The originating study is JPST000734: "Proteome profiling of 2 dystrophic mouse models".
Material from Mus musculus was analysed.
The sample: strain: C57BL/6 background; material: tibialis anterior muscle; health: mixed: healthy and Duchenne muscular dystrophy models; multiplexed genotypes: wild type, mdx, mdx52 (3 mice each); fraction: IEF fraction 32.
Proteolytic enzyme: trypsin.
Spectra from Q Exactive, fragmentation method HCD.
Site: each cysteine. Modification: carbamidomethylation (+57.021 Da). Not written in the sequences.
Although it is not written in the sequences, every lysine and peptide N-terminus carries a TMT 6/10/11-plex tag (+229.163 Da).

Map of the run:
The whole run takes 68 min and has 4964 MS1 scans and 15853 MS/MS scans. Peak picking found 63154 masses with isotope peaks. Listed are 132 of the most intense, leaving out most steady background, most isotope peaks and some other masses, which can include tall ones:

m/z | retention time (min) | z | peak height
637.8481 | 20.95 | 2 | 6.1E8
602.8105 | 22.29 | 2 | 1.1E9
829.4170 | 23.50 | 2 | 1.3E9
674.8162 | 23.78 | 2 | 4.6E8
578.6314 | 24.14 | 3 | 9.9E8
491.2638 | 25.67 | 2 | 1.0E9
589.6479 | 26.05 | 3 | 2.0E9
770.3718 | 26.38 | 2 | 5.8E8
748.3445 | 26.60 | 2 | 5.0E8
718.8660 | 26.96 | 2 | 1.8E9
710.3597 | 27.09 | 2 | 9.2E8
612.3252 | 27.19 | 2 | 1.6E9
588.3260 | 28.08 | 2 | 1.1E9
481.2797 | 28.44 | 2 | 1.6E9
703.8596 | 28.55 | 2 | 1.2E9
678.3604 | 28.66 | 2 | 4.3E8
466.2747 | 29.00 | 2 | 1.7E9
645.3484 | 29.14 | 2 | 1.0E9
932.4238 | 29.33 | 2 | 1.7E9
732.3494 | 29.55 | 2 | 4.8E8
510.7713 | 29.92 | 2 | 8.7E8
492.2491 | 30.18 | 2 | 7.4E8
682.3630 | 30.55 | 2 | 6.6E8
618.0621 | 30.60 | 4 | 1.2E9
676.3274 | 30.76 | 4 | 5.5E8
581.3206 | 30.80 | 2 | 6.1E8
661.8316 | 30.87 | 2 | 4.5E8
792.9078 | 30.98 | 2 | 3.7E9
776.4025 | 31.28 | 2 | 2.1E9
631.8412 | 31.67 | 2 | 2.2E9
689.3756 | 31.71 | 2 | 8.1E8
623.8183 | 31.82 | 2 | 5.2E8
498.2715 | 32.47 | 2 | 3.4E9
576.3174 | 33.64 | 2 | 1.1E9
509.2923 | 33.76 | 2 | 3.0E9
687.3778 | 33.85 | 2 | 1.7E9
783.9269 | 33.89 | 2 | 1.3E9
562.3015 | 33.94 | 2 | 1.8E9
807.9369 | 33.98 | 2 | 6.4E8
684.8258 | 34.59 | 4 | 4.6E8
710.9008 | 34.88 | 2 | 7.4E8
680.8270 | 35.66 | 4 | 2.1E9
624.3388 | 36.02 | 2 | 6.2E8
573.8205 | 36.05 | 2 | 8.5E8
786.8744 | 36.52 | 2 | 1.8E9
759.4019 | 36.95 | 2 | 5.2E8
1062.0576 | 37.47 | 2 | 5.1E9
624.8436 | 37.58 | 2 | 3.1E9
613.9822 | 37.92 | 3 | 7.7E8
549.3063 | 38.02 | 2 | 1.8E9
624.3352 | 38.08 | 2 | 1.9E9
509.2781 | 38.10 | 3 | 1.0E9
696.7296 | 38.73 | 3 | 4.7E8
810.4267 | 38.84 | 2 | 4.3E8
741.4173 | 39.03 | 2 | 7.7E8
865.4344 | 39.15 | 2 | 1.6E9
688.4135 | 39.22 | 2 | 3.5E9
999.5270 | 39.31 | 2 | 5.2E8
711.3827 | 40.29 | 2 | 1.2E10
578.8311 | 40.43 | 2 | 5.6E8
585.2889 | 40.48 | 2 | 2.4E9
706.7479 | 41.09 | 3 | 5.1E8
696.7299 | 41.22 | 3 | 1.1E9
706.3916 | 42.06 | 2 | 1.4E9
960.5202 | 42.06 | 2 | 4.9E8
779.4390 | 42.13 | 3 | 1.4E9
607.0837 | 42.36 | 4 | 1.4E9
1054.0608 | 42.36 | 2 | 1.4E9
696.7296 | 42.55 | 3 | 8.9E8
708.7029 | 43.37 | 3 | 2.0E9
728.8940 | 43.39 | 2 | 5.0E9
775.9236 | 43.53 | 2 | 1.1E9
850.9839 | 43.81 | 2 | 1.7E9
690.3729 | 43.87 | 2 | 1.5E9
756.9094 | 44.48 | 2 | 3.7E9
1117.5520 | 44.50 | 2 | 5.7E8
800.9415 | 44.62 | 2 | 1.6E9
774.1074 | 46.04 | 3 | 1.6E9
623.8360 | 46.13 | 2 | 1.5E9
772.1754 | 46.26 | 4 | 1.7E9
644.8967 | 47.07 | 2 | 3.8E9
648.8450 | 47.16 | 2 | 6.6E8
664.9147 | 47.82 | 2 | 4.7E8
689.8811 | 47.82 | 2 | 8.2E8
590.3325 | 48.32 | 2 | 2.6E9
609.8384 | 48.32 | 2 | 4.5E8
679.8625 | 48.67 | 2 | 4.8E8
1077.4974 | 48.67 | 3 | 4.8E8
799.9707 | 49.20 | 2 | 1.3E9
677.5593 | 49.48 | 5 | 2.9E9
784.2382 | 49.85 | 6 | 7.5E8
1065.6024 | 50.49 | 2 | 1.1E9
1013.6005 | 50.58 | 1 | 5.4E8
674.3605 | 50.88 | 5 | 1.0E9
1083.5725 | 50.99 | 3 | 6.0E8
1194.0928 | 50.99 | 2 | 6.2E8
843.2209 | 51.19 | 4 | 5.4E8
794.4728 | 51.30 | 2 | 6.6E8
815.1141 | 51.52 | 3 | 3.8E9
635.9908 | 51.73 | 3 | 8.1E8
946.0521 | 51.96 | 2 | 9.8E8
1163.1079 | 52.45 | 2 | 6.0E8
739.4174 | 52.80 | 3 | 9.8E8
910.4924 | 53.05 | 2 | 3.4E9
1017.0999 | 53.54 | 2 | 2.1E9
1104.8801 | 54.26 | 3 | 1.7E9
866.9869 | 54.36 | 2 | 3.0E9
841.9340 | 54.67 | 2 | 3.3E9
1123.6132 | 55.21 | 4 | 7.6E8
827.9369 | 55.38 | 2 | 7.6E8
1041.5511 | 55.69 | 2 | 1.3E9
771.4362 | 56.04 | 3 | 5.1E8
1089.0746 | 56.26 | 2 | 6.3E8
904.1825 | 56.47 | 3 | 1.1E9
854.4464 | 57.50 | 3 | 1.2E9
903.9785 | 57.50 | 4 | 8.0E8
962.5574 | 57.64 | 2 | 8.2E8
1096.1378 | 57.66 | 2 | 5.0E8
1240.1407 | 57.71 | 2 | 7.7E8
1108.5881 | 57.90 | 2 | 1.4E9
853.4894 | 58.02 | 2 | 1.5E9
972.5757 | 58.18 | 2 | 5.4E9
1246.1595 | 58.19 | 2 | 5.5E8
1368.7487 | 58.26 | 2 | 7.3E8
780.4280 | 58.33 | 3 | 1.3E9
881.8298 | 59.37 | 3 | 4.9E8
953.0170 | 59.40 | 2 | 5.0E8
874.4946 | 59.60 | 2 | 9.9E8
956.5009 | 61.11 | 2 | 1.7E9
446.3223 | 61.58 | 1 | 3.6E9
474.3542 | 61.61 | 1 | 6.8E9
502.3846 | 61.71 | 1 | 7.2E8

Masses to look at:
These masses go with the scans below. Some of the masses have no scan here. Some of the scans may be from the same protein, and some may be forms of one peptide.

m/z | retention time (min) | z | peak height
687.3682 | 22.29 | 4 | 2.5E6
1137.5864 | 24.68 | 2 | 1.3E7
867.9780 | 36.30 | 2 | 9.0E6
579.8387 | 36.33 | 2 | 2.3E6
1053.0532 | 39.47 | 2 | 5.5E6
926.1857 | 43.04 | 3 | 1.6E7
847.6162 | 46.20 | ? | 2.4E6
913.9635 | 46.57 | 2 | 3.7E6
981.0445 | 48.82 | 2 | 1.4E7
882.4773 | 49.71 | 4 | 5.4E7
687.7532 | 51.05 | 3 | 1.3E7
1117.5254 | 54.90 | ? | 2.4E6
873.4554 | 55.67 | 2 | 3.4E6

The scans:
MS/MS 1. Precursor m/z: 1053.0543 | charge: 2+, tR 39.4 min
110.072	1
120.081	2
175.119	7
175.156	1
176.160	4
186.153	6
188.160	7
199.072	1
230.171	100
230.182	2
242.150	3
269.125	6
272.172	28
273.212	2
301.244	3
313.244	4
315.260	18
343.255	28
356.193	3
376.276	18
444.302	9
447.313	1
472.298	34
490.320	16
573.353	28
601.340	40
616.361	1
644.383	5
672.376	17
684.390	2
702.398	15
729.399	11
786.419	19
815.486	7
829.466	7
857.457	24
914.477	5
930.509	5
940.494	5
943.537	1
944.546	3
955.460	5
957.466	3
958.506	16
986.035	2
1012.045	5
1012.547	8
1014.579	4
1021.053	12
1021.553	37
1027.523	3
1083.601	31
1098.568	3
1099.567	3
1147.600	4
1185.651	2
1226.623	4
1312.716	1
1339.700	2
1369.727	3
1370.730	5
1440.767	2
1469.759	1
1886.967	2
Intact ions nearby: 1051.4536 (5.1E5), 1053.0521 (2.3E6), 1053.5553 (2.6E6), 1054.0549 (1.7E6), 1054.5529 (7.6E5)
Assignments:
y1: 376.276
y2: 490.320
y8: 1147.600
b1: 343.255
b2: 472.298
b3: 601.340
b4: 672.376
b5: 729.399
b6: 786.419
b7: 857.457
b8: 958.506
b9: 1027.523
b10: 1098.568
b11: 1226.623
b12: 1339.700
y3-CH4SO: 573.353
y4-CH4SO: 702.398
y5-CH4SO: 815.486
y6-CH4SO: 943.537
y7-CH4SO: 1014.579
y8-CH4SO: 1083.601
y11-CH4SO: 1312.716
y12-CH4SO: 1369.727
y13-CH4SO: 1440.767
b8-H2O: 940.494
a1: 315.260
a2: 444.302
a4: 644.383
a7: 829.466
a8: 930.509
p-CH4SO²⁺: 1021.053
internal-QI: 242.150
internal-S(-h2o)AQ: 269.125
cleaved tag: 230.171
b10 iso1: 1099.567
y12-CH4SO iso1: 1370.730
Peptide: LEEAGGATS(-h2o)AQIEM(ox)NK - 85%; or something unlisted - 15%
Protein: Myosin-4 (Myh4, Q5SX39) (or a close relative)

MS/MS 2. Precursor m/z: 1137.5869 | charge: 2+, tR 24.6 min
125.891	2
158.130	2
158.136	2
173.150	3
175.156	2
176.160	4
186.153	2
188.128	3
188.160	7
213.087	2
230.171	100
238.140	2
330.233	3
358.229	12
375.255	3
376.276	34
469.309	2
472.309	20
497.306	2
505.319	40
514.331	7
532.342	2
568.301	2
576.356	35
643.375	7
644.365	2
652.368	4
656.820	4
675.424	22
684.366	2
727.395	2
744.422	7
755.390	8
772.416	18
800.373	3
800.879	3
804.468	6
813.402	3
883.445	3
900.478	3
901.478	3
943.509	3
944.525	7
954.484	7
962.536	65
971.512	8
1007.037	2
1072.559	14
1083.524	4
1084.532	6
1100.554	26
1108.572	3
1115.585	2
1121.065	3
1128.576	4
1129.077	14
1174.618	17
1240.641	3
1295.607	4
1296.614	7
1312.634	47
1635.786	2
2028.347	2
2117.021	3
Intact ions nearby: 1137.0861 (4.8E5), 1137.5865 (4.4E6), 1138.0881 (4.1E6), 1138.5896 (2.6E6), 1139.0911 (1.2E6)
Assignments: none made
Peptide: unidentified

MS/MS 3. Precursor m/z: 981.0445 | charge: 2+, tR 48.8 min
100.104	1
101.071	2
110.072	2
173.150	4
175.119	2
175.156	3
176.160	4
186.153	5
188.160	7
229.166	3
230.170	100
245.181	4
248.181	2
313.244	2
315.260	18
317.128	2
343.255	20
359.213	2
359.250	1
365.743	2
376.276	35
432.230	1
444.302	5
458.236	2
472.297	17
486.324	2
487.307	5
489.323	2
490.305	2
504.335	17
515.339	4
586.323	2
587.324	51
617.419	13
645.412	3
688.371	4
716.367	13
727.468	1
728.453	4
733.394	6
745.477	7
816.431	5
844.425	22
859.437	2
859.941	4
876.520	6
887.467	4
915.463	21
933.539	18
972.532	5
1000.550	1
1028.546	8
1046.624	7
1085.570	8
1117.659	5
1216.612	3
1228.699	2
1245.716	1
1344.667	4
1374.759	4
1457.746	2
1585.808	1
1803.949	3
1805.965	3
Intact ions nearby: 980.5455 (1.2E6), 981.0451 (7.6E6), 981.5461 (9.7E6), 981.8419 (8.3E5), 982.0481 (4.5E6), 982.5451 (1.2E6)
Assignments:
y1: 376.276
y2: 504.335
y3: 617.419
y4: 745.477
y5: 876.520
y6: 933.539
y7: 1046.624
y8: 1117.659
y9: 1245.716
y10: 1374.759
b1: 343.255
b2: 472.297
b3: 587.324
b4: 716.367
b5: 844.425
b6: 915.463
b7: 1028.546
b8: 1085.570
b9: 1216.612
b10: 1344.667
b11: 1457.746
b12: 1585.808
y1-NH3: 359.250
y2-H2O: 486.324
y2-NH3: 487.307
y4-H2O: 727.468
y4-NH3: 728.453
y9-NH3: 1228.699
a1: 315.260
a2: 444.302
a4: 688.371
a5: 816.431
a6: 887.467
a7: 1000.550
p-NH3²⁺: 972.532
internal-GMQ: 317.128
immonium Q: 101.071
cleaved tag: 230.170
Peptide: IEDEQALGMQLQK - 99%
Protein: Myosin-4 (Myh4, Q5SX39) (or a close relative)

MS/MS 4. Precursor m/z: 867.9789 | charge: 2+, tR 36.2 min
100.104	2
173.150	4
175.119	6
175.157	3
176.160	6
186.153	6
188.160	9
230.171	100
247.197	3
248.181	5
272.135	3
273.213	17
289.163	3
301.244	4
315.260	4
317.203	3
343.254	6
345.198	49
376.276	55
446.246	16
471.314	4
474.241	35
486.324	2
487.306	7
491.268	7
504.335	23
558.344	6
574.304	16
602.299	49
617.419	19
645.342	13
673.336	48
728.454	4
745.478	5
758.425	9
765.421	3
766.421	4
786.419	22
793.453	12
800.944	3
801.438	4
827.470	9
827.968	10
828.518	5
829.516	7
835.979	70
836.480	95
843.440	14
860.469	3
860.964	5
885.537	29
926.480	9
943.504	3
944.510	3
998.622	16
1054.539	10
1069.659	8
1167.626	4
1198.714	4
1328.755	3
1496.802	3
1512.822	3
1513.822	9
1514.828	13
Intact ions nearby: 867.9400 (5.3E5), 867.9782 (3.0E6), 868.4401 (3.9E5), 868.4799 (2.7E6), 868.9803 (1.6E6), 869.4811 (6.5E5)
Relative to scan 3, the neutral mass is about 226.13 Da lighter. The peaks in common include scan 3's y1, y2, y3 and y4.
Assignments:
y1: 376.276
y2: 504.335
y3: 617.419
y4: 745.478
b1: 345.198
b2: 474.241
b3: 602.299
b4: 673.336
b5: 786.419
b6: 843.440
y2-H2O: 486.324
y2-NH3: 487.306
y4-NH3: 728.454
y5-CH4SO: 828.518
y6-CH4SO: 885.537
y7-CH4SO: 998.622
y8-CH4SO: 1069.659
b7-CH4SO: 926.480
b8-CH4SO: 1054.539
b9-CH4SO: 1167.626
a1: 317.203
a2: 446.246
a3: 574.304
a4: 645.342
a5: 758.425
p-CH4SO²⁺: 835.979
cleaved tag: 230.171
p-CH4SO²⁺ iso1: 836.480
Peptide: DEQALGM(ox)QLQK - 99%
Protein: Myosin-4 (Myh4, Q5SX39) (or a close relative)

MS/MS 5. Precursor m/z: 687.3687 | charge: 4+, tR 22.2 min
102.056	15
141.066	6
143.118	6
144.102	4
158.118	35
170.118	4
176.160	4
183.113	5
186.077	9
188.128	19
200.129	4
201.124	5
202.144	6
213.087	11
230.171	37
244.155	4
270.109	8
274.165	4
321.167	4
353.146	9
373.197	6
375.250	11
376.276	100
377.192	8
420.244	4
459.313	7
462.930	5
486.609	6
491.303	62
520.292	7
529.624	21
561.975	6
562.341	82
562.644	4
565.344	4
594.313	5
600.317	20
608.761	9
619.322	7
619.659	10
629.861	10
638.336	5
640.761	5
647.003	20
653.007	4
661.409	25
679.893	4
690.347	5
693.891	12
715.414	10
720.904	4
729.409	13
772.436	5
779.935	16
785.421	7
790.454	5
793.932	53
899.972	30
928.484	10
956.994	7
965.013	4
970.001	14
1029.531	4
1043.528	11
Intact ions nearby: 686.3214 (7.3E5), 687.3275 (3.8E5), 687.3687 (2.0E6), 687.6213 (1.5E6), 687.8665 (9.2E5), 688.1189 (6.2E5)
Assignments:
y1: 376.276
y2: 491.303
y3: 562.341
y4: 661.409
y5: 790.454
b5²⁺: 565.344
b6²⁺: 629.861
b6³⁺: 420.244
b7²⁺: 693.891
b7³⁺: 462.930
b8²⁺: 729.409
b8³⁺: 486.609
b9²⁺: 793.932
b9³⁺: 529.624
b10³⁺: 561.975
b11²⁺: 899.972
b11³⁺: 600.317
b12²⁺: 928.484
b12³⁺: 619.322
b13³⁺: 653.007
b14²⁺: 1043.528
y5-H2O: 772.436
b8-NH3²⁺: 720.904
b9-NH3²⁺: 785.421
b13-H2O²⁺: 970.001
internal-PD: 213.087
internal-PDG: 270.109
immonium E: 102.056
cleaved tag: 230.171
b12³⁺ iso1: 619.659
Peptide: Q(deam)KQREEQAEPDGTEVADK - 70%; or QKQ(deam)REEQAEPDGTEVADK - 30%
The fragments leave the site open.
Protein: Myosin-4 (Myh4, Q5SX39) (or a close relative)

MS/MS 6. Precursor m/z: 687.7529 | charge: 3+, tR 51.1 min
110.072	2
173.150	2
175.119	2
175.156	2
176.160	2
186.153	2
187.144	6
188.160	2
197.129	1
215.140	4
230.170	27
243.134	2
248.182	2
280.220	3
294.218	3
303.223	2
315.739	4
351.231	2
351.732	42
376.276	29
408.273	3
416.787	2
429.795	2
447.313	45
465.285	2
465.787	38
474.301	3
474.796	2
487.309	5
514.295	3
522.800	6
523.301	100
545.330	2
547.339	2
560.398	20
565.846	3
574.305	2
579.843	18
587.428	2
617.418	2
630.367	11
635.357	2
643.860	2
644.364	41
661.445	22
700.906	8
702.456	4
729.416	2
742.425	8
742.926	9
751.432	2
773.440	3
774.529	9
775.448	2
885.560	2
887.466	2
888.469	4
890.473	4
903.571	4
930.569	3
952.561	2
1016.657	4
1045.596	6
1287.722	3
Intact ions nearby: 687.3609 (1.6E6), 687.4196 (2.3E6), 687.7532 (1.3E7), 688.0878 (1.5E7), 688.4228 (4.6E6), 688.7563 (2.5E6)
Assignments:
y1: 376.276
y2: 447.313
y3: 560.398
y4: 661.445
y5: 774.529
y6: 903.571
y7: 1016.657
b1: 587.428
b1²⁺: 294.218
b2: 702.456
b2²⁺: 351.732
b3²⁺: 408.273
b4: 930.569
b4²⁺: 465.787
b5: 1045.596
b5²⁺: 523.301
b6²⁺: 579.843
b7: 1287.722
b7²⁺: 644.364
b8²⁺: 700.906
b9²⁺: 751.432
y6-H2O: 885.560
b5-H2O²⁺: 514.295
b7-H2O²⁺: 635.357
b9-H2O²⁺: 742.425
internal-LT-CO: 187.144
internal-LT-H2O: 197.129
internal-LT: 215.140
internal-LE: 243.134
cleaved tag: 230.170
b9-H2O²⁺ iso1: 742.926
Peptide: KDIDDLELTLAK - 99%
Protein: Myosin-4 (Myh4, Q5SX39) (or a close relative)

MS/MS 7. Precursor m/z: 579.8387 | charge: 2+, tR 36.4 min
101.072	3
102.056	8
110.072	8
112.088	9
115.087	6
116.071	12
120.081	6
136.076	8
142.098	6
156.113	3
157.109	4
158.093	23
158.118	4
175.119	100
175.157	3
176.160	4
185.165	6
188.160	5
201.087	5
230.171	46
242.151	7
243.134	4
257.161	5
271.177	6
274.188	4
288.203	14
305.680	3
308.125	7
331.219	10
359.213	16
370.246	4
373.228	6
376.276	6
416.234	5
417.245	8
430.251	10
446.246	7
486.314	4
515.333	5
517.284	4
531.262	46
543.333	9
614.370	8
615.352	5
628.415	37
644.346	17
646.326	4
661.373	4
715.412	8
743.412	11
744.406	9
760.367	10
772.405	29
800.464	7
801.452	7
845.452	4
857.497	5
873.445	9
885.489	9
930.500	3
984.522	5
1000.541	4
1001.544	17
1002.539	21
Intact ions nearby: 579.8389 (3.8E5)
Assignments:
y1: 175.119
y2: 274.188
y4: 515.333
y5: 628.415
y7: 800.464
b1: 359.213
b2: 416.234
b3: 531.262
b4: 644.346
b5: 772.405
b6: 885.489
y1-H2O: 157.109
y1-NH3: 158.093
y2-NH3: 257.161
y3-NH3: 370.246
a1: 331.219
a5: 744.406
a6: 857.497
internal-LQ: 242.151
immonium Q: 101.072
immonium E: 102.056
immonium R-NH3: 112.088
cleaved tag: 230.171
Peptide: EGDLQLVR - 99%
Protein: Granzyme A (Gzma, P11032)

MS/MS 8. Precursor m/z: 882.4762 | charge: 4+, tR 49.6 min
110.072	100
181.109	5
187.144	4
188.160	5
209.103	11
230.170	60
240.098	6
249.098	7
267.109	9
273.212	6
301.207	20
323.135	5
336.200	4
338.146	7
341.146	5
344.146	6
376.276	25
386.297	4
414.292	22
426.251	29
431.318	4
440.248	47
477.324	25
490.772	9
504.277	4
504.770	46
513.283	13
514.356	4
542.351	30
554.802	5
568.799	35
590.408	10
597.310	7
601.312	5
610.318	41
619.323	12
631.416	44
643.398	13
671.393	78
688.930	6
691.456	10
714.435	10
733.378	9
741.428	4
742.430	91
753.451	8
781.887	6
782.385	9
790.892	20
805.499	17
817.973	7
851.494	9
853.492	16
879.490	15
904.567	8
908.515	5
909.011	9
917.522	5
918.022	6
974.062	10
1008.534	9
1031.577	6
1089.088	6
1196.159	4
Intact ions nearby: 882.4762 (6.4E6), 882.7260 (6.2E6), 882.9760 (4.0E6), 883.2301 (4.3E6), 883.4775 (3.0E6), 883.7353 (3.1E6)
Assignments:
y1: 376.276
y2: 477.324
y3: 590.408
y4: 691.456
y5: 805.499
y6: 904.567
y7²⁺: 631.416
y8²⁺: 688.930
y9²⁺: 753.451
y10²⁺: 817.973
y11²⁺: 853.492
y12²⁺: 917.522
y13²⁺: 974.062
y14²⁺: 1031.577
y15²⁺: 1089.088
y17²⁺: 1196.159
b1: 301.207
b2: 414.292
b3: 542.351
b4: 671.393
b5: 742.430
b6: 879.490
b6²⁺: 440.248
b7: 1008.534
b7²⁺: 504.770
b8²⁺: 568.799
b9²⁺: 619.323
b11²⁺: 733.378
b12²⁺: 790.892
y12-H2O²⁺: 908.515
y12-NH3²⁺: 909.011
b9-H2O²⁺: 610.318
b12-H2O²⁺: 781.887
b12-NH3²⁺: 782.385
a1: 273.212
a2: 386.297
a3: 514.356
a4: 643.398
a5: 714.435
a6: 851.494
internal-AH-CO: 181.109
internal-AH: 209.103
internal-HQ(deam): 267.109
internal-EAH: 338.146
internal-LDD: 344.146
immonium H: 110.072
cleaved tag: 230.170
y12²⁺ iso1: 918.022
Peptide: ALQEAHQ(deam)QTLDDLQAEEDKVNTLTK - 95%
Protein: Myosin-4 (Myh4, Q5SX39) (or a close relative)

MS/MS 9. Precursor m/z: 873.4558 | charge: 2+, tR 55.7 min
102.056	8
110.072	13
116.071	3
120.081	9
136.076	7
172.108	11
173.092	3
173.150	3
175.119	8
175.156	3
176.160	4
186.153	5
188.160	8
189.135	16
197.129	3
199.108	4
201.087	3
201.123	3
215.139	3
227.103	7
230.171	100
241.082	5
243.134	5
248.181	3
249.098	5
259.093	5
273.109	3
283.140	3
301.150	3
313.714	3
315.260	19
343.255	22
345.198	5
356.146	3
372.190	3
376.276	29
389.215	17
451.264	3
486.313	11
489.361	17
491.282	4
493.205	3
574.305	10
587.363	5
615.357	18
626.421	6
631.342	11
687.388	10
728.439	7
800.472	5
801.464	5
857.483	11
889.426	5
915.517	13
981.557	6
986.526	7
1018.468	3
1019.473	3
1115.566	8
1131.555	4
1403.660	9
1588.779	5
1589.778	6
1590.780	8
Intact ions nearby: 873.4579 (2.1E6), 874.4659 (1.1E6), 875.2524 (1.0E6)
Assignments:
y1: 175.119
y3: 389.215
y5: 631.342
y7: 889.426
y8: 1018.468
y9: 1131.555
y11: 1403.660
b1: 343.255
b2: 486.313
b3: 615.357
b4: 728.439
b5: 857.483
b6: 986.526
b7: 1115.566
y2-NH3: 301.150
y3-NH3: 372.190
a1: 315.260
a3: 587.363
immonium E: 102.056
cleaved tag: 230.171
y8 iso1: 1019.473
Peptide: IE(me)ELEEEIEAE(me)R - 50%; or IE(me)ELEEEIEAER(me) - 20%; or IE(me)ELEEELEAER(me) - 20%
Protein: Myosin-4 (Myh4, Q5SX39) (or a close relative)

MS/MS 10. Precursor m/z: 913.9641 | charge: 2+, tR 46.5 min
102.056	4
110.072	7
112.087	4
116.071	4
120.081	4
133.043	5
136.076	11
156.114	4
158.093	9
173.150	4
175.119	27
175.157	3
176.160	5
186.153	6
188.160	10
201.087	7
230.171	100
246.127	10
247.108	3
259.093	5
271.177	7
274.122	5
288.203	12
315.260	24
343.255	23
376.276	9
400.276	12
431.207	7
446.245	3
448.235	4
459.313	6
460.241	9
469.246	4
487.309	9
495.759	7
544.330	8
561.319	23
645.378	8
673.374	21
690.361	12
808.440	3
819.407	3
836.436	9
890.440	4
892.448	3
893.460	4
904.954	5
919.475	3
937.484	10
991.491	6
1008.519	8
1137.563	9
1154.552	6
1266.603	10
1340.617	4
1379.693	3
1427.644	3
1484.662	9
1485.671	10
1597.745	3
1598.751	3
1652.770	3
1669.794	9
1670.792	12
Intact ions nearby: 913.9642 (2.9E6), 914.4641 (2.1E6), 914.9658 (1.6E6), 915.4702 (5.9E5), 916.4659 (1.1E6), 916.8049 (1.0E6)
Assignments:
y1: 175.119
y2: 288.203
y3: 448.235
y4: 561.319
y5: 690.361
y6: 819.407
y7: 890.440
y8: 991.491
y9: 1154.552
y11: 1340.617
y12: 1427.644
y13: 1484.662
b1: 343.255
b2: 400.276
b3: 487.309
b4: 544.330
b5: 673.374
b6: 836.436
b7: 937.484
b8: 1008.519
b9: 1137.563
b10: 1266.603
b11: 1379.693
y1-NH3: 158.093
y2-NH3: 271.177
y3-NH3: 431.207
b7-H2O: 919.475
a1: 315.260
a3: 459.313
a5: 645.378
a6: 808.440
p-H2O²⁺: 904.954
internal-AE: 201.087
internal-LC-CO: 246.127
internal-EE: 259.093
internal-LC: 274.122
immonium E: 102.056
immonium R-NH3: 112.087
immonium C(cam): 133.043
immonium Y: 136.076
cleaved tag: 230.171
y13 iso1: 1485.671
Peptide: LGSGEYTAEELCIR - 99%
Protein: Tyrosine-protein kinase JAK1 (Jak1, P52332)

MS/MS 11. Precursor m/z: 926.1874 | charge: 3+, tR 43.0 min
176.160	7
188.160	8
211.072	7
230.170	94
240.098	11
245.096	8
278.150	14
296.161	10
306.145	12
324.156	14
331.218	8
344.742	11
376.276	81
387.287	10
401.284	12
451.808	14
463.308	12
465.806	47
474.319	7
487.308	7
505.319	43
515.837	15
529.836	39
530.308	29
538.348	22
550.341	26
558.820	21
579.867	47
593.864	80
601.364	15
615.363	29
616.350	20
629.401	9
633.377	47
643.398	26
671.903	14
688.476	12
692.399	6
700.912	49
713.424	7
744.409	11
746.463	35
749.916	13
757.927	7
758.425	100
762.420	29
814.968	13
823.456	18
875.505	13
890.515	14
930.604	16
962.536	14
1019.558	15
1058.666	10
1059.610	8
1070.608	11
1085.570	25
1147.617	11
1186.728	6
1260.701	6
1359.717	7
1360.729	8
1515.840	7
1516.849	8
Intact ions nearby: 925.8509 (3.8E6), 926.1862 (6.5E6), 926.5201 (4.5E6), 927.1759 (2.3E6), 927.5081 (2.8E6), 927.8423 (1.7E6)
Assignments:
y1: 376.276
y2: 505.319
y3: 633.377
y4: 762.420
y5: 875.505
y6: 962.536
y7: 1019.558
b1: 331.218
b2: 688.476
b2²⁺: 344.742
b3²⁺: 401.284
b4: 930.604
b4²⁺: 465.806
b5: 1058.666
b5²⁺: 529.836
b6: 1186.728
b6²⁺: 593.864
b7²⁺: 643.398
b8²⁺: 700.912
b9: 1515.840
b9²⁺: 758.425
b10²⁺: 814.968
y2-H2O: 487.308
y3-H2O: 615.363
y3-NH3: 616.350
y4-H2O: 744.409
b8-NH3²⁺: 692.399
b9-NH3²⁺: 749.916
cleaved tag: 230.170
b9 iso1: 1516.849
Peptide: TKLEQQVDDLEGSLEQEK - 90%
Protein: Myosin-4 (Myh4, Q5SX39) (or a close relative)

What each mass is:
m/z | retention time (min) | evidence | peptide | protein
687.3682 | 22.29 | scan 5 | Q(deam)KQREEQAEPDGTEVADK (site uncertain) | Myh4 (or a close relative)
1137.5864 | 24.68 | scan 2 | unknown | -
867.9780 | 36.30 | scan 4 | DEQALGM(ox)QLQK | Myh4 (or a close relative)
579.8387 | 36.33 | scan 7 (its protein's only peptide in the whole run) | EGDLQLVR | Gzma (rests on one peptide)
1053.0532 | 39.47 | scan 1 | LEEAGGATS(-h2o)AQIEM(ox)NK | Myh4 (or a close relative)
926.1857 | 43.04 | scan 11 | TKLEQQVDDLEGSLEQEK | Myh4 (or a close relative)
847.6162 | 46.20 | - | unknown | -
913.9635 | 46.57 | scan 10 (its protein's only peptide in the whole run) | LGSGEYTAEELCIR | Jak1 (rests on one peptide)
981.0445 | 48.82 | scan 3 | IEDEQALGMQLQK | Myh4 (or a close relative)
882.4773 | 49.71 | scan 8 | ALQEAHQ(deam)QTLDDLQAEEDKVNTLTK | Myh4 (or a close relative)
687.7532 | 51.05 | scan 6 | KDIDDLELTLAK | Myh4 (or a close relative)
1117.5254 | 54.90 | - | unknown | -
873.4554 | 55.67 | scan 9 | IE(me)ELEEEIEAE(me)R (site uncertain) | Myh4 (or a close relative)

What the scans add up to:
- Scans 1, 3, 4, 5, 6, 8, 9 and 11: 8 peptides of Myosin-4 (Myh4, Q5SX39). These scans cover residues 369-386, 956-967, 1002-1026, 1029-1046, 1098-1110, 1119-1130 and 1154-1169 of its 1939 residues. Each could also come from a close relative.